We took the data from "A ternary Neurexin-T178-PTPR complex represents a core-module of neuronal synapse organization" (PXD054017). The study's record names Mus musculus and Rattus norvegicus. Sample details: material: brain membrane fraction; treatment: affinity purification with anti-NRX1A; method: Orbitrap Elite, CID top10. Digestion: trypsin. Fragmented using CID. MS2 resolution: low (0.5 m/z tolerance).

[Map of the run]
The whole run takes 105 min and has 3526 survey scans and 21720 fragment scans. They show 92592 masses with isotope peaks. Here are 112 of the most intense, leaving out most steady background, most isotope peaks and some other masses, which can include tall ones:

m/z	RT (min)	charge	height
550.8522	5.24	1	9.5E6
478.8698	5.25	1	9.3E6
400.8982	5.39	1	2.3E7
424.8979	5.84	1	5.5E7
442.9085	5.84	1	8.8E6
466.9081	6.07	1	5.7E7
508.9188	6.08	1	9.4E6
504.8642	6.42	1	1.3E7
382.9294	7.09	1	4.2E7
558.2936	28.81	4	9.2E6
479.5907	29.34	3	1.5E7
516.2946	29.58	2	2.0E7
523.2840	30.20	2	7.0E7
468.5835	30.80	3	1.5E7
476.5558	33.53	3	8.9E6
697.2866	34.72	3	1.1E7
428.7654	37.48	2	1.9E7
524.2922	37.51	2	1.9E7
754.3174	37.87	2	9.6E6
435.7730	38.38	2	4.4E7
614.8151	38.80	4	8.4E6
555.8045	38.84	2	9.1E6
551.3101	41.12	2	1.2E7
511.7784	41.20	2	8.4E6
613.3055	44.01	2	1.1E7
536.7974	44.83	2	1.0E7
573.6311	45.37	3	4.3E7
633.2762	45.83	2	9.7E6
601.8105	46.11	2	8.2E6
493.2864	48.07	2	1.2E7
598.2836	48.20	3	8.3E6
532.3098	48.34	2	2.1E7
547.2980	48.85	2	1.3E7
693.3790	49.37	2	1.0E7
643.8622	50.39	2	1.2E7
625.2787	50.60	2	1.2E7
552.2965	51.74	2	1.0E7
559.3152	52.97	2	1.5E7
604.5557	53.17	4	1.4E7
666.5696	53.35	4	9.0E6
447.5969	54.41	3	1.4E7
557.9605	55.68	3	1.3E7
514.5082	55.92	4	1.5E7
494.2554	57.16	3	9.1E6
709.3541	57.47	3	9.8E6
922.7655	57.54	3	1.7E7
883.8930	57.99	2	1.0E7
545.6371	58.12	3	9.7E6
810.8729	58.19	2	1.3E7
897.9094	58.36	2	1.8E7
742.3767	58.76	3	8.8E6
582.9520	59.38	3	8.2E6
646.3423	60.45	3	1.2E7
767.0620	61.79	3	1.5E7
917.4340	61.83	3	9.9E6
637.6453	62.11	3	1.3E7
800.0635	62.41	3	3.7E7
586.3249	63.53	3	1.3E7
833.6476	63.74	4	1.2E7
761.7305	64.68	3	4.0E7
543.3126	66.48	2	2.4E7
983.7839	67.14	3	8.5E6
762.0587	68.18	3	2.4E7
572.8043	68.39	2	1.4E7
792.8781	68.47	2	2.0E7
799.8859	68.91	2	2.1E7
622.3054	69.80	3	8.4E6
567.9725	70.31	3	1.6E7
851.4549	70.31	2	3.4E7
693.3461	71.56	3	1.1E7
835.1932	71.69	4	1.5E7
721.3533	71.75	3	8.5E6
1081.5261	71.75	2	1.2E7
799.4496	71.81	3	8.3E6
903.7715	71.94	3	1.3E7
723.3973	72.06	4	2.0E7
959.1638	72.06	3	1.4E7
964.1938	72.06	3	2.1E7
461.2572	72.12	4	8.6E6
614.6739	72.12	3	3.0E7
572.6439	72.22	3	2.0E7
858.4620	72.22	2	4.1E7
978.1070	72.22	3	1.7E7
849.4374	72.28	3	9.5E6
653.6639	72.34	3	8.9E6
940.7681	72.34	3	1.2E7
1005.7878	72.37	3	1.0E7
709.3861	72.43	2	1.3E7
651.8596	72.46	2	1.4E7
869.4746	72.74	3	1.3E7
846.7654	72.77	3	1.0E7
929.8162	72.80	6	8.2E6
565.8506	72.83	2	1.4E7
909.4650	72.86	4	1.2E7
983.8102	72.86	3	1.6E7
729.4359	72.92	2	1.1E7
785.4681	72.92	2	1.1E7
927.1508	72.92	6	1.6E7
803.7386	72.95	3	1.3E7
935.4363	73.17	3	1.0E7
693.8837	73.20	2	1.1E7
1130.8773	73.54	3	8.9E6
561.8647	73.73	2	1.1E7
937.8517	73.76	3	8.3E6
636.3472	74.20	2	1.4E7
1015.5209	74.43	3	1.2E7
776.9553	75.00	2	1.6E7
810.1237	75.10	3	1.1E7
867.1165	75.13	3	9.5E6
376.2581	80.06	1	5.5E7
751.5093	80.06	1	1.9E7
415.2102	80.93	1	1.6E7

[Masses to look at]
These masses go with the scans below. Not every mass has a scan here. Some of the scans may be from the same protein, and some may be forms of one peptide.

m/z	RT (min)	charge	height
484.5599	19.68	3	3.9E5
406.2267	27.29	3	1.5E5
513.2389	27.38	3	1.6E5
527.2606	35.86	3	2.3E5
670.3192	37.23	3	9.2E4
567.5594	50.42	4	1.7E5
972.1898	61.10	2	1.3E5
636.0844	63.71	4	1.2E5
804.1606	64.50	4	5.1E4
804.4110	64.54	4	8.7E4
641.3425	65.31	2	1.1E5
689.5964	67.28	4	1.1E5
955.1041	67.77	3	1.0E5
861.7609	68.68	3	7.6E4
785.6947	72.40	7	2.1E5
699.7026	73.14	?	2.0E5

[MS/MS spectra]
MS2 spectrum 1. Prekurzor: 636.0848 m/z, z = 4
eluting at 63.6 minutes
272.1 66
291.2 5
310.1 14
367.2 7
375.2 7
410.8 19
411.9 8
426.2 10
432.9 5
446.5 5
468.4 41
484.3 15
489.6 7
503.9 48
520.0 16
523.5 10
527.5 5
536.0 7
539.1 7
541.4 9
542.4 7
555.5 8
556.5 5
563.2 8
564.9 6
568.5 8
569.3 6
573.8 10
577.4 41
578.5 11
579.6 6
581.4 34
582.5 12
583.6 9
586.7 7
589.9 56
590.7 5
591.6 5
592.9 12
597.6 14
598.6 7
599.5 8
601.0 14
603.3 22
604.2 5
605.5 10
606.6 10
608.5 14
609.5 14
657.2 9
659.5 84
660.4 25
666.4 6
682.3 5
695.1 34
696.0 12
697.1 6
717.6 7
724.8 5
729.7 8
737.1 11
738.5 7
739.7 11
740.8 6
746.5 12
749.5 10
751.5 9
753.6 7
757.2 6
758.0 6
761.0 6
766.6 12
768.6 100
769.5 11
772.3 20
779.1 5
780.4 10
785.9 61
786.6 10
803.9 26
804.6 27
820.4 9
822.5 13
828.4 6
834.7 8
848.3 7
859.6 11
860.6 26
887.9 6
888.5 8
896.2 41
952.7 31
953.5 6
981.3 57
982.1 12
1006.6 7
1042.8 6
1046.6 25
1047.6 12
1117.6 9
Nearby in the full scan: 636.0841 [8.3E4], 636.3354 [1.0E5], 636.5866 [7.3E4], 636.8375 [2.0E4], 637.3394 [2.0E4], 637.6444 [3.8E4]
Identified fragments: 272.1 y2, 468.4 b9(2+), 484.3 y4, 503.9 b10(2+), 577.4 b11(2+), 581.4 y5, 582.5 y5 iso1, 659.5 y12(2+), 695.1 y13(2+), 739.7 b14(2+), 751.5 y7, 768.6 y14(2+), 785.9 y22(3+), 803.9 y15(2+), 822.5 b8, 860.6 y16(2+), 896.2 b17(2+), 952.7 b18(2+), 981.3 b19(2+), 1006.6 b10, 1046.6 y10-H2O, 1047.6 y10-H2O iso1
Peptide: ADPGRDPLLAFAPRPSELGPPDPR
Probability: 99%
Close rivals: none

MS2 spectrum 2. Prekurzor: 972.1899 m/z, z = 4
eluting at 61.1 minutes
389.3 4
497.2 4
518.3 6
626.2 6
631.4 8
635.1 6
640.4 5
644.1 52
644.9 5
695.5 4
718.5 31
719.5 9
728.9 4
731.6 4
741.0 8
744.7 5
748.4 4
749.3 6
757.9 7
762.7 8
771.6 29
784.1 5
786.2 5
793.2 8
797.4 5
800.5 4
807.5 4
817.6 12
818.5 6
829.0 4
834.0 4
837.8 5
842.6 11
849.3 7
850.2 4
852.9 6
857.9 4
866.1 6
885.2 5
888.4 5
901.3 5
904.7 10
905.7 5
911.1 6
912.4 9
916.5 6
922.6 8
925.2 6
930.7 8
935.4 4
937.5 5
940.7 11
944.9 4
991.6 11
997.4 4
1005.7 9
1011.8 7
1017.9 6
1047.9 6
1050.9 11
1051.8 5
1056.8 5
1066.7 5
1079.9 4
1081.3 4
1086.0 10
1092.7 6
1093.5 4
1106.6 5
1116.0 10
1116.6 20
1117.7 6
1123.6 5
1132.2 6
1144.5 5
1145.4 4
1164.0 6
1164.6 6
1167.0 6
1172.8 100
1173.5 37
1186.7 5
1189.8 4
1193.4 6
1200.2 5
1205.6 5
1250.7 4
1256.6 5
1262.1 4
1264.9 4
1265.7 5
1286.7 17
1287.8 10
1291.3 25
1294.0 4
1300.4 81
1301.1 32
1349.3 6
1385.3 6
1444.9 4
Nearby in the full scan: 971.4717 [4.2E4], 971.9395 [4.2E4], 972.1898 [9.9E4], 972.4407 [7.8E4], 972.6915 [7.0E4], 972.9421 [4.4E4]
Identified fragments: 389.3 y3, 518.3 y4, 631.4 y5, 644.1 y12(2+), 718.5 y6, 719.5 y6 iso1, 749.3 b6, 771.6 y15(2+), 793.2 b15(2+), 817.6 y7, 818.5 y7 iso1, 842.6 b16(2+), 904.7 y8, 905.7 y8 iso1, 935.4 b8, 1005.7 y9, 1092.7 y10, 1093.5 y10 iso1, 1116.0 b20(2+), 1172.8 b21(2+), 1186.7 y22(2+), 1189.8 y11, 1286.7 y12, 1287.8 y12 iso1, 1291.3 b24-H2O(2+), 1300.4 b24(2+), 1444.9 y14
Peptide: HHSEEEGEAESGFSAVC(cam)EEEIPSAPPSTSVSLETLR picked at isotope +1
Probability: 99%
Close rivals: none

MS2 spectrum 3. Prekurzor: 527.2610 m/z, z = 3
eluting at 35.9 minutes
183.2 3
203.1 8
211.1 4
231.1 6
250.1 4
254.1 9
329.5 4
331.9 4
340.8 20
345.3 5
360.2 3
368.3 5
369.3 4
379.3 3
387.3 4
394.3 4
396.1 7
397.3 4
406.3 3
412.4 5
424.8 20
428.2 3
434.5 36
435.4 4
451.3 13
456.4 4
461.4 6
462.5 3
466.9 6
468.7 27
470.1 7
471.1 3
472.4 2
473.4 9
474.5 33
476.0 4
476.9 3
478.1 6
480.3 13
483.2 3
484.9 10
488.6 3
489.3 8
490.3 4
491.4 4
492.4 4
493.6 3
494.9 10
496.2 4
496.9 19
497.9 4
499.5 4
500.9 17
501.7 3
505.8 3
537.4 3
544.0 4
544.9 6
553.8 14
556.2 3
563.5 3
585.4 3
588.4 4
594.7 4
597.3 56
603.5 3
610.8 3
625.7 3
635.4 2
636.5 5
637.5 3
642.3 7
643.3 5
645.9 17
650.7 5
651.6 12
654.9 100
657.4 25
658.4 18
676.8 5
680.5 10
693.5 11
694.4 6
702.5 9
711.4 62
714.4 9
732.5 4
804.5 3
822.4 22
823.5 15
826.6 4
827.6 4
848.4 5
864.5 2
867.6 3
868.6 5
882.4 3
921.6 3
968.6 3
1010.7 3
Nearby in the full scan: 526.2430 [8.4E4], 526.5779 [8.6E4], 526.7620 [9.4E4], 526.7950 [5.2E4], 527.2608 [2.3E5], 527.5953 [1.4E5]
Identified fragments: 254.1 b3-H2O, 340.8 y6(2+), 387.3 b4, 424.8 y8(2+), 474.5 y13(3+) or b5, 480.3 y9-H2O(2+), 489.3 y9(2+), 553.8 y10(2+), 597.3 y11(2+), 645.9 y12-H2O(2+), 654.9 y12(2+), 680.5 y6, 702.5 y13-H2O(2+), 711.4 y13(2+), 714.4 b7-H2O, 848.4 y8
Peptide: GTLDSEEPAPLTHGR
Probability: 99%
Close rivals: none

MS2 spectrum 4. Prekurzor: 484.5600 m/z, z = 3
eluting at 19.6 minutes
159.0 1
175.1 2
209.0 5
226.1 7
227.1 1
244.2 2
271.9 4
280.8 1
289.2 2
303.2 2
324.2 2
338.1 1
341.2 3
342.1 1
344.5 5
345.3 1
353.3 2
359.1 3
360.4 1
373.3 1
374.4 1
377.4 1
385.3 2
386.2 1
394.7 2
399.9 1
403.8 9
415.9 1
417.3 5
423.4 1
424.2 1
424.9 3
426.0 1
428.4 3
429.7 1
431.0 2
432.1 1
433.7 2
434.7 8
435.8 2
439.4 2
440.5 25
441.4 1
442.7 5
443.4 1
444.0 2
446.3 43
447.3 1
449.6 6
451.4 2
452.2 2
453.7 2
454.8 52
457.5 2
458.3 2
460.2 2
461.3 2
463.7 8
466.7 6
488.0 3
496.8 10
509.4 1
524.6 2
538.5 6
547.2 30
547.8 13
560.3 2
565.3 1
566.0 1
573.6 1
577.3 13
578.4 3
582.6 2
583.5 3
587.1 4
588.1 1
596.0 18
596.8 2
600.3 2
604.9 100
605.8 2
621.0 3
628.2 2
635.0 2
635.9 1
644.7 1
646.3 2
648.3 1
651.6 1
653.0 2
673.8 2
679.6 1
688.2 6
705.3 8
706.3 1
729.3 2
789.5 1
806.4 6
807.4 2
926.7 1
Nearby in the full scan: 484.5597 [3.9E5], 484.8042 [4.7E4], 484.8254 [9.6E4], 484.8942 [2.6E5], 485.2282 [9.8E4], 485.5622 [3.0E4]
Identified fragments: 226.1 b2-H2O, 341.2 b3-H2O, 359.1 b3, 403.8 y6(2+) or y9(3+), 417.3 y3, 440.5 y10-H2O(3+) or y10-NH3(3+), 446.3 y10(3+), 460.2 b4, 496.8 y7(2+), 547.2 y8(2+), 560.3 y4-NH3, 577.3 y4, 578.4 y4 iso1, 596.0 y9-H2O(2+), 604.9 y9(2+), 628.2 b5-H2O, 705.3 y5, 706.3 y5 iso1, 806.4 y6, 807.4 y6 iso1
Peptide: DKDTWTQC(cam)NKR
Probability: 99%
Close rivals: none

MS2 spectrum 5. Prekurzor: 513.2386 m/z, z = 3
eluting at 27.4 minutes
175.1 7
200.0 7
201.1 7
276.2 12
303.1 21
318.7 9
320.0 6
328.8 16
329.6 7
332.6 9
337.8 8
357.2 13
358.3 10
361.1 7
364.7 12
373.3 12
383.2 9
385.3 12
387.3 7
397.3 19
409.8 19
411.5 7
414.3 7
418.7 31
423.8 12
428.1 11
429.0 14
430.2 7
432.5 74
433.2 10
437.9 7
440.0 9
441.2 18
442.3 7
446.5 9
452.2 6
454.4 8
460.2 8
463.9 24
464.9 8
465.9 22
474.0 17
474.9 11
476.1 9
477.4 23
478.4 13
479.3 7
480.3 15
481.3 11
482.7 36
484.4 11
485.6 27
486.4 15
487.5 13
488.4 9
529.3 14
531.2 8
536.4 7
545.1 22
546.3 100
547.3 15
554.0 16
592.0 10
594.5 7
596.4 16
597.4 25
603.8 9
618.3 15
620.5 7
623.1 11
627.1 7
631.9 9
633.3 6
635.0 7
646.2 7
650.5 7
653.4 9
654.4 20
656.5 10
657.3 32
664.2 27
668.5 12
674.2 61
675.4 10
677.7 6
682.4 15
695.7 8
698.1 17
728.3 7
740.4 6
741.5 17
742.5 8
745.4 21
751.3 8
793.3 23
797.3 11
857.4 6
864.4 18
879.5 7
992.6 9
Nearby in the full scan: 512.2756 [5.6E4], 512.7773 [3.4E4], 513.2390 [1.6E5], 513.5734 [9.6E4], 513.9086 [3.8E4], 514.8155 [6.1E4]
Identified fragments: 175.1 y1, 276.2 b2, 303.1 y2, 332.6 b5(2+), 337.8 y5(2+), 373.3 y6(2+) or b3-H2O, 397.3 b6(2+), 414.3 y3-H2O, 432.5 b7(2+), 437.9 y7(2+), 546.3 y4, 547.3 y4 iso1, 554.0 b9(2+), 618.3 b10(2+), 631.9 y10(2+), 646.2 b5-H2O, 657.3 y5-NH3, 664.2 b5, 674.2 y5, 675.4 y5 iso1, 682.4 b11(2+), 695.7 y11(2+), 728.3 y6-NH3, 745.4 y6, 793.3 b6, 864.4 b7
Peptide: FKDIC(cam)EAQNEQR
Probability: 99%
Close rivals: none

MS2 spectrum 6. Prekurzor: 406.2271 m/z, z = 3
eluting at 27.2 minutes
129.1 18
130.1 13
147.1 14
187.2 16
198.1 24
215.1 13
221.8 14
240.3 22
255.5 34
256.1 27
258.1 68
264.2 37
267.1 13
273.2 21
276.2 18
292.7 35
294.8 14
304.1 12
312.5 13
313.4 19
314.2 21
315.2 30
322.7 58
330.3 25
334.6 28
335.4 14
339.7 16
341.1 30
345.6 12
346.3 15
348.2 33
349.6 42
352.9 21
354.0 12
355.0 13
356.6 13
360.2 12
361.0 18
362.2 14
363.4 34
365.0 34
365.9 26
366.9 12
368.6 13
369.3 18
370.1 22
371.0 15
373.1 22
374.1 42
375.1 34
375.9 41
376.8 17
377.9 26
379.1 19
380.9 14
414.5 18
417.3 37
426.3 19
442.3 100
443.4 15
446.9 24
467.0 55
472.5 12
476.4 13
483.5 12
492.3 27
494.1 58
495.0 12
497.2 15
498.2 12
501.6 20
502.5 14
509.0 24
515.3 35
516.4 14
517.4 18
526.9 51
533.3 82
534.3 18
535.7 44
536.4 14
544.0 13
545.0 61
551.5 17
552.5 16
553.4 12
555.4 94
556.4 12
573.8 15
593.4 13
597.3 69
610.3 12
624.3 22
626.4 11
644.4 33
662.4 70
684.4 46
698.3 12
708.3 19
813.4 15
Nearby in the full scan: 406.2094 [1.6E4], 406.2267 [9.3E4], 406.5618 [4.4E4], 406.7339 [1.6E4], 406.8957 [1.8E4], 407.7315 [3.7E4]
Identified fragments: 147.1 y1, 221.8 b3(2+) or y5(3+), 256.1 b2, 267.1 y4(2+), 276.2 y2, 442.3 b3, 443.4 b3 iso1, 533.3 y4, 534.3 y4 iso1, 535.7 b8(2+), 555.4 b4, 556.4 b4 iso1, 662.4 y5, 684.4 b5, 813.4 b6
Peptide: RVWLEEKEK
Probability: 99%
Close rivals: none

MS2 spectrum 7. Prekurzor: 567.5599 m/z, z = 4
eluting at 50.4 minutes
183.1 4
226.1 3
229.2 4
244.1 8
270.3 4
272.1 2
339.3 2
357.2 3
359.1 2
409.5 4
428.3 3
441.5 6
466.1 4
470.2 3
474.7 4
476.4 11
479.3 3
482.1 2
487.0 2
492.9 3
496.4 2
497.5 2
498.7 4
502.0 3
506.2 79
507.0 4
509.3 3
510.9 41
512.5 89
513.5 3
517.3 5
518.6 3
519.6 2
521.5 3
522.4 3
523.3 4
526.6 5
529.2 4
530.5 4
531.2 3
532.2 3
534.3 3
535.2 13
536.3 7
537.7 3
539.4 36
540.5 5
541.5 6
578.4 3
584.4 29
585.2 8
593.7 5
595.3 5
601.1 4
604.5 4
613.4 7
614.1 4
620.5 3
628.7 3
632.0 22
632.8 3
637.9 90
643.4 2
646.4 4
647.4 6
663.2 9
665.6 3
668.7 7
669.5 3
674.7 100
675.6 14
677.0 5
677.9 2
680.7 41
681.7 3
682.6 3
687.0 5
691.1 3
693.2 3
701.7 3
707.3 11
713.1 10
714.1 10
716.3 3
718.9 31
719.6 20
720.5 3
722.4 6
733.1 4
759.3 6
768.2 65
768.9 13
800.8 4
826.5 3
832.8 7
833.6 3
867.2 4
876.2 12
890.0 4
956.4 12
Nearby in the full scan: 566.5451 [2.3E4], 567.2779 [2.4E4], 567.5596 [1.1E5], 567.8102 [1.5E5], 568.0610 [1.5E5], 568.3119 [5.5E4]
Identified fragments: 229.2 b2, 244.1 y2, 357.2 b3, 512.5 y14(3+), 517.3 b4, 535.2 y10(2+), 539.4 y5, 540.5 y5 iso1, 584.4 y16(3+), 637.9 y17(3+), 663.2 y12(2+), 680.7 y18(3+), 719.6 y13(2+), 768.2 y14(2+), 876.2 y16(2+), 956.4 y17(2+)
Peptide: LDQC(cam)SEPLVRPSAFKPVVPK
Probability: 99%
Close rivals: none

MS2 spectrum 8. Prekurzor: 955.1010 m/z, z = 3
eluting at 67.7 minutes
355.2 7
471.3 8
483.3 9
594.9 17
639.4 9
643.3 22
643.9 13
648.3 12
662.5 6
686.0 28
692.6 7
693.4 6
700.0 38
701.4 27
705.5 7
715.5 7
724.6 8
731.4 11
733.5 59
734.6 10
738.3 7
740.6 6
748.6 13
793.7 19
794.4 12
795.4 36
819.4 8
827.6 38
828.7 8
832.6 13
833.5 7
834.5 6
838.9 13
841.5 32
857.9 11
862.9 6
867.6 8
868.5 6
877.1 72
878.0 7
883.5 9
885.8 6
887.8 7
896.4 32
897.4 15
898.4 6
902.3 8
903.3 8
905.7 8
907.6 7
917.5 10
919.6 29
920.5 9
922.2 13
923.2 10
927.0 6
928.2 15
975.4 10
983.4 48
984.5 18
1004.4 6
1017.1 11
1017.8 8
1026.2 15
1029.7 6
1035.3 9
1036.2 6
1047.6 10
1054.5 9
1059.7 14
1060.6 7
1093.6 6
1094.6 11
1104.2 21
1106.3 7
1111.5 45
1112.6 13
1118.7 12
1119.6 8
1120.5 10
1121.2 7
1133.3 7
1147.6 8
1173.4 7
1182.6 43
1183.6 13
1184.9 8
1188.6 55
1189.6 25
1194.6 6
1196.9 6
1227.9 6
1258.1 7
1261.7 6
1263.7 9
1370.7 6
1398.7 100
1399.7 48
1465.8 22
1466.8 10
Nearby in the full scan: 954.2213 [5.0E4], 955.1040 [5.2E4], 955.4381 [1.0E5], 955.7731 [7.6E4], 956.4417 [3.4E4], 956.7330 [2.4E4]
Identified fragments: 471.3 b4, 594.9 b9(2+), 639.4 b5-H2O, 643.3 b10(2+), 700.0 b11(2+), 733.5 y13(2+), 738.3 y6, 748.6 b12(2+), 794.4 b6, 795.4 y7, 832.6 b13-H2O(2+), 841.5 b13(2+), 877.1 b14(2+), 896.4 y8, 897.4 y8 iso1, 903.3 y16(2+), 983.4 y9, 1026.2 b17-H2O(2+), 1035.3 b17(2+) or y18(2+), 1093.6 y10-H2O, 1104.2 y19(2+), 1111.5 y10, 1112.6 y10 iso1, 1120.5 b19(2+), 1182.6 y11, 1183.6 y11 iso1, 1184.9 b20(2+), 1188.6 b9, 1189.6 b9 iso1, 1258.1 b21(2+), 1370.7 a11, 1398.7 b11, 1399.7 b11 iso1, 1465.8 y13, 1466.8 y13 iso1
Peptide: C(pyrocam)ILTWHHQEPLPWAQSTGNQM(ox)SSR
Probability: 70%
Close rivals: none

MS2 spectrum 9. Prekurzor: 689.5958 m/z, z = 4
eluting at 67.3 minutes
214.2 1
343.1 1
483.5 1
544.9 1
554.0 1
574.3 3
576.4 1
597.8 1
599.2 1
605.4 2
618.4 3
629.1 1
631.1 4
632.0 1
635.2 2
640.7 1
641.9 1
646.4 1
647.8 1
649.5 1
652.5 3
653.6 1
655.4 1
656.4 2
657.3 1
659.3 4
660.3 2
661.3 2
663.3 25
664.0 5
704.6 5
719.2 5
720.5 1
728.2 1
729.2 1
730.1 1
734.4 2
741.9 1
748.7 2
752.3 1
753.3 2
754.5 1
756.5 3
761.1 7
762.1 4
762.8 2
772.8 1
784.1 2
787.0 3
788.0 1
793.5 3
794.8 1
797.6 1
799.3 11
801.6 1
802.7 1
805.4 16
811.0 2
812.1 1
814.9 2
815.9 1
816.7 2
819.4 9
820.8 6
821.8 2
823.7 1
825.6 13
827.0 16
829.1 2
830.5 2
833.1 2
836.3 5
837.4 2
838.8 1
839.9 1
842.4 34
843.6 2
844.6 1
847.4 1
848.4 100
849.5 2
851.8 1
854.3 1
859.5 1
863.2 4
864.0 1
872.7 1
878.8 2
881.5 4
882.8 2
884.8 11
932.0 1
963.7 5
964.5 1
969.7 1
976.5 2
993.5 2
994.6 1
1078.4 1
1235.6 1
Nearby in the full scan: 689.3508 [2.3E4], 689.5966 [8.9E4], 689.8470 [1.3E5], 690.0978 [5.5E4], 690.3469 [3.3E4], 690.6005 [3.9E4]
Identified fragments: 574.3 y9(2+), 618.4 b10(2+), 631.1 y10(2+), 704.6 y11(2+), 719.2 y17(3+), 761.1 y12(2+), 799.3 y19-H2O(3+), 805.4 b13(2+) or y19(3+), 819.4 y6, 825.6 y13(2+), 830.5 b7, 842.4 y20-H2O(3+), 848.4 y20(3+), 963.7 y15(2+), 993.5 b8, 994.6 b8 iso1
Peptide: NVEEETKYIELM(ox)IVNDHLM(ox)FKK
Probability: 99%
Close rivals: none

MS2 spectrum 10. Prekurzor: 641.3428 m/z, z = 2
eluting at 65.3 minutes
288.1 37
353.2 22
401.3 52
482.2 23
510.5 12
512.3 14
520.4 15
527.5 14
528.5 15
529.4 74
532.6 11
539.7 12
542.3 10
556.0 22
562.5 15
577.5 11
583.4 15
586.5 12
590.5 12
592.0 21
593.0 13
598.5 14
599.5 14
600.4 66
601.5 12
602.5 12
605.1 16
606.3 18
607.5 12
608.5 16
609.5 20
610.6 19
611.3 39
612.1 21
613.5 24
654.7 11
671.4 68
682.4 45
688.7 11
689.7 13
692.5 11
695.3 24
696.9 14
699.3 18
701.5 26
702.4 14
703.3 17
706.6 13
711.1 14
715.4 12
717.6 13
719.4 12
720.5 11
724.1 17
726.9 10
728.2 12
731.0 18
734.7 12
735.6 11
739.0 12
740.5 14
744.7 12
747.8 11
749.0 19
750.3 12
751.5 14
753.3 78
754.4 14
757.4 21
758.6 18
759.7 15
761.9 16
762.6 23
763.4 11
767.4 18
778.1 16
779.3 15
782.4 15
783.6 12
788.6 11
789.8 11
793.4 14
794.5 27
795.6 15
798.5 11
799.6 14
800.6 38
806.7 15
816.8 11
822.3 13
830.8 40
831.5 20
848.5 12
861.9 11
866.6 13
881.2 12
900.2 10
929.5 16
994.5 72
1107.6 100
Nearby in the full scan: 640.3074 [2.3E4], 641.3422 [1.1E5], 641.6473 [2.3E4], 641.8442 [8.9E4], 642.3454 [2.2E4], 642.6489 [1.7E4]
Identified fragments: 288.1 y2, 353.2 b3, 401.3 y3, 482.2 b4, 512.3 y4-NH3, 529.4 y4, 600.4 y5, 601.5 y5 iso1, 611.3 b5, 612.1 b5 iso1, 671.4 y6, 682.4 b6, 753.3 b7, 754.4 b7 iso1, 800.6 y7, 929.5 y8, 994.5 b9, 1107.6 b10
Peptide: (pyro)-QLQEEAAQLIR
Probability: 99%
Close rivals: none

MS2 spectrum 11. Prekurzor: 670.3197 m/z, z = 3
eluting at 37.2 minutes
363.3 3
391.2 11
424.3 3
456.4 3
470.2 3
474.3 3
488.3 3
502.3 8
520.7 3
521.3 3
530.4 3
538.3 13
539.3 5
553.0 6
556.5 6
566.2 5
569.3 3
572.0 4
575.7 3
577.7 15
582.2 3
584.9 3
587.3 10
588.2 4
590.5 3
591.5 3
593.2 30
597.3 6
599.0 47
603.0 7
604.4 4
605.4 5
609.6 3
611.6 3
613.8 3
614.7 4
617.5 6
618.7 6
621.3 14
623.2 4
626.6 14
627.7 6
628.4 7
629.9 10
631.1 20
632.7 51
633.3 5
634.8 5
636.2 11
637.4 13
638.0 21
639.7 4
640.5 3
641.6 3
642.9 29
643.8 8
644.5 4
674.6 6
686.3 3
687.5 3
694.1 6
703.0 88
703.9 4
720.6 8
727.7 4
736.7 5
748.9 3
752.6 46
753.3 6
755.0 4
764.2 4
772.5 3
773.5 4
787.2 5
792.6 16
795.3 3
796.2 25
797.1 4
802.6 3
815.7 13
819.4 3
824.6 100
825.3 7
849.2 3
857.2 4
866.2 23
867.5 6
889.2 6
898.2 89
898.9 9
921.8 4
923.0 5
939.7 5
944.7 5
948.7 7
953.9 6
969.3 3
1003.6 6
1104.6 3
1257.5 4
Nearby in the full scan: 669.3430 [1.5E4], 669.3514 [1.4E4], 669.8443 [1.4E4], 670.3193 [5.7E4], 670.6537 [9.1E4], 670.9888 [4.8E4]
Identified fragments: 391.2 y3, 502.3 y8(2+) or y14(3+), 538.3 y4, 539.3 y4 iso1, 587.3 b6-H2O, 588.2 b6-H2O iso1, 593.2 y17-H2O(3+) or y10-H2O(2+), 599.0 y17(3+) or b13-H2O(2+), 605.4 b6, 631.1 y11(2+), 632.7 y18(3+), 703.0 y13(2+), 752.6 y14(2+), 795.3 y6, 796.2 y15(2+), 815.7 y16-H2O(2+) or y16-NH3(2+), 824.6 y16(2+), 866.2 y7, 898.2 y17(2+), 1003.6 y8, 1104.6 y9
Peptide: LTM(ox)GSVGSGVTHAQEFPM(ox)K
Probability: 99%
Close rivals: none

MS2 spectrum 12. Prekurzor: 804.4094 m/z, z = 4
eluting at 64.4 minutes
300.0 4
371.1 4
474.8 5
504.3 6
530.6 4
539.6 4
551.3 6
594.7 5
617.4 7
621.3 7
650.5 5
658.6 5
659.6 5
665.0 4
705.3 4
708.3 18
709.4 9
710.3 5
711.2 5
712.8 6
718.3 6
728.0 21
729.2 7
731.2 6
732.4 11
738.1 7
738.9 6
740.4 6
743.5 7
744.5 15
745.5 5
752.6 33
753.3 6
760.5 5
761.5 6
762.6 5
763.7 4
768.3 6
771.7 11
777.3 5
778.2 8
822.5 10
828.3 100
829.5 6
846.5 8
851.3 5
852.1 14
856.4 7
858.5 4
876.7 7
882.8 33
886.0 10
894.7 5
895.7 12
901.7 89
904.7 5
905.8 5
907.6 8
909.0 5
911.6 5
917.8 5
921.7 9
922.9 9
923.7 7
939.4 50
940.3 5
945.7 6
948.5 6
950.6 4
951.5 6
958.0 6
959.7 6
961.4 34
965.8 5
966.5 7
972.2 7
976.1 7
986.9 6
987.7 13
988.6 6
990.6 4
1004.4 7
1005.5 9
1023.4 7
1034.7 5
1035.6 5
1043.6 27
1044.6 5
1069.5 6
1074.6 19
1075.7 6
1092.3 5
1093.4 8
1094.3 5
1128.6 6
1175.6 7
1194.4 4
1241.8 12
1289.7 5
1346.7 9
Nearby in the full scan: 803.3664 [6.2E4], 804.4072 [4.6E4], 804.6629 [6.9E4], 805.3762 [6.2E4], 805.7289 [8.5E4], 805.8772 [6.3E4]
Identified fragments: 300.0 b3, 551.3 b6-H2O, 732.4 b7, 744.5 y13(2+), 822.5 y14(2+), 882.8 y23(3+), 901.7 y24(3+), 922.9 y16(2+), 939.4 y25(3+), 948.5 y8, 961.4 b18(2+), 987.7 y17(2+), 1128.6 b11, 1241.8 b12
Peptide: SPDVLGYPEAVLQ(deam)NSRPPSEEPIHQLQGR
Probability: 35%
Close rivals: SPDVLGYPEAVLQN(deam)SRPPSEEPIHQLQGR, probability 30%; SPDVLGYPEAVLQNSRPPSEEPIHQLQGR picked at isotope +1, probability 30%

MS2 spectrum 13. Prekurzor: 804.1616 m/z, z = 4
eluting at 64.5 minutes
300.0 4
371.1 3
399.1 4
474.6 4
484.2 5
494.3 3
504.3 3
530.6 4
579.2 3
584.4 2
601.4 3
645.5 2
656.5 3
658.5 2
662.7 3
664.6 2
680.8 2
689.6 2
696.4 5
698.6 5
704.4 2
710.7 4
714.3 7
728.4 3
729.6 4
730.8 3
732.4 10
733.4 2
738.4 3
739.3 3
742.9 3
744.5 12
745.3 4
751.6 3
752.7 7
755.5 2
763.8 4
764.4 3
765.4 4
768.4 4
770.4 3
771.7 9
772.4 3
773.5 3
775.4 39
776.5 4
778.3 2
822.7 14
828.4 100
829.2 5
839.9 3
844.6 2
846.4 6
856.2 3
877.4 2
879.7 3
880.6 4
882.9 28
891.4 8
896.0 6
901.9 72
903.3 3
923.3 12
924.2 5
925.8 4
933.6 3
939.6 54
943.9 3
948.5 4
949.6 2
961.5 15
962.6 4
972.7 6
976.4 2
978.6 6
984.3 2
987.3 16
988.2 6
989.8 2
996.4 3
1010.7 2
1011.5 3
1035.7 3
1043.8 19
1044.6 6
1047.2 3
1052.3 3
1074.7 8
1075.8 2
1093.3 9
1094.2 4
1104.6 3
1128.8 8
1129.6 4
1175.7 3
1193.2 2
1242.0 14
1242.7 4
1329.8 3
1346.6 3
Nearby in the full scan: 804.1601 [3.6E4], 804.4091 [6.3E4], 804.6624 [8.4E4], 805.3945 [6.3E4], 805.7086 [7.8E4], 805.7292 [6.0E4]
Identified fragments: 732.4 b7, 733.4 b7 iso1, 744.5 y13(2+), 822.7 y14(2+), 828.4 y22(3+), 882.9 y23(3+), 901.9 y24(3+), 923.3 y16(2+), 939.6 y25(3+), 961.5 b18(2+), 987.3 y17(2+), 1043.8 y18(2+), 1093.3 y19(2+), 1128.8 b11 or y20(2+), 1242.0 y22(2+)
Peptide: SPDVLGYPEAVLQNSRPPSEEPIHQLQGR
Probability: 99%
Close rivals: none

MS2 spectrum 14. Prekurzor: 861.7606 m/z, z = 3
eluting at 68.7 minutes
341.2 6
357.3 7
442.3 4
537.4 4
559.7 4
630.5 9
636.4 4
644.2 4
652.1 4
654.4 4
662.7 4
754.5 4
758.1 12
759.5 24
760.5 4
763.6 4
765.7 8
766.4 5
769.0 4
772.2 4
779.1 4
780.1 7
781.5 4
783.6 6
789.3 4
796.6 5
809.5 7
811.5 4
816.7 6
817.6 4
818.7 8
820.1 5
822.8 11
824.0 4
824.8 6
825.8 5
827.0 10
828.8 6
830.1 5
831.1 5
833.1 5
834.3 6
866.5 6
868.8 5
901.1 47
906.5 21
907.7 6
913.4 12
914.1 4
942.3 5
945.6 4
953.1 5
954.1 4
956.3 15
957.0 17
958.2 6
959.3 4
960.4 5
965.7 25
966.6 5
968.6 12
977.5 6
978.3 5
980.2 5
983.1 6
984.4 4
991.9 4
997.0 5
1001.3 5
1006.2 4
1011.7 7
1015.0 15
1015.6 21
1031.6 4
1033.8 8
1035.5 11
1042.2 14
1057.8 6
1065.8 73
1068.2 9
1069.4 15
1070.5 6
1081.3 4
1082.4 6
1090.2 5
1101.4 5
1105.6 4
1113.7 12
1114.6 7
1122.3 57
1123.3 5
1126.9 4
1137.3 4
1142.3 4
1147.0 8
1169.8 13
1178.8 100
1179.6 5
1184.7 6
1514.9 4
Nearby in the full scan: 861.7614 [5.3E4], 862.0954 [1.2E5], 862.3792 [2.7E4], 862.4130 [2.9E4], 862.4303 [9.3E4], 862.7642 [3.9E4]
Identified fragments: 341.2 b3, 357.3 y3, 537.4 b5-H2O, 630.5 y5, 654.4 b6, 758.1 b13(2+), 759.5 y6, 760.5 y6 iso1, 779.1 y12(2+), 783.6 b7, 901.1 y14(2+), 906.5 y7, 907.7 y7 iso1, 913.4 b15(2+), 965.7 y15(2+), 968.6 b16-H2O(2+), 977.5 b16(2+), 1015.0 y16(2+), 1065.8 y17(2+), 1069.4 y8, 1070.5 y8 iso1, 1122.3 y18(2+), 1169.8 y19-H2O(2+), 1178.8 y19(2+), 1184.7 y9, 1514.9 b13
Peptide: VQLLTVEPM(ox)DKEDYFEC(cam)IPLK
Probability: 99%
Close rivals: none

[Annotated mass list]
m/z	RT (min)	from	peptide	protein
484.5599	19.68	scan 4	DKDTWTQC(cam)NKR	Adam22
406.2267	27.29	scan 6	RVWLEEKEK	Lzts3
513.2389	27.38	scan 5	FKDIC(cam)EAQNEQR	Insyn2a
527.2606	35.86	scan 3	GTLDSEEPAPLTHGR	Insyn2a
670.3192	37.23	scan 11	LTM(ox)GSVGSGVTHAQEFPM(ox)K	Lzts3
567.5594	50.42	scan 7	LDQC(cam)SEPLVRPSAFKPVVPK	Lzts3
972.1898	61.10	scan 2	HHSEEEGEAESGFSAVC(cam)EEEIPSAPPSTSVSLETLR picked at isotope +1	Clmn
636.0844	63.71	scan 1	ADPGRDPLLAFAPRPSELGPPDPR	Lzts3
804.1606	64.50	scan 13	SPDVLGYPEAVLQNSRPPSEEPIHQLQGR	Insyn2a
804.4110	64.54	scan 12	SPDVLGYPEAVLQ(deam)NSRPPSEEPIHQLQGR (modification uncertain)	Insyn2a
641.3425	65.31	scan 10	(pyro)-QLQEEAAQLIR	Lzts3
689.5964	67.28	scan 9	NVEEETKYIELM(ox)IVNDHLM(ox)FKK	Adam22
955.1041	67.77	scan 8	C(pyrocam)ILTWHHQEPLPWAQSTGNQM(ox)SSR (uncertain)	Gphn, if the peptide is right
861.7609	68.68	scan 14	VQLLTVEPM(ox)DKEDYFEC(cam)IPLK	Clmn
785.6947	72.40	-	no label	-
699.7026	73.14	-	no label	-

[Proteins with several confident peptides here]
- Scans 1, 6, 7, 10 and 11: 5 peptides of Leucine zipper putative tumor suppressor 3 (Lzts3, A2AHG0). These scans cover residues 41-83, 181-200, 429-439 and 630-638 of its 700 residues.
- Scans 2 and 14: 2 peptides of Calmin (Clmn, Q8C5W0). These scans cover residues 552-572 and 677-712 of its 1052 residues.
- Scans 3, 5, 12 and 13: 3 peptides of Inhibitory synaptic factor 2A (Insyn2a, Q3USH1). These scans cover residues 49-60, 198-226 and 232-246 of its 422 residues.
- Scans 4 and 9: 2 peptides of Disintegrin and metalloproteinase domain-containing protein 22 (Adam22, Q9R1V6). These scans cover residues 231-252 and 584-594 of its 904 residues.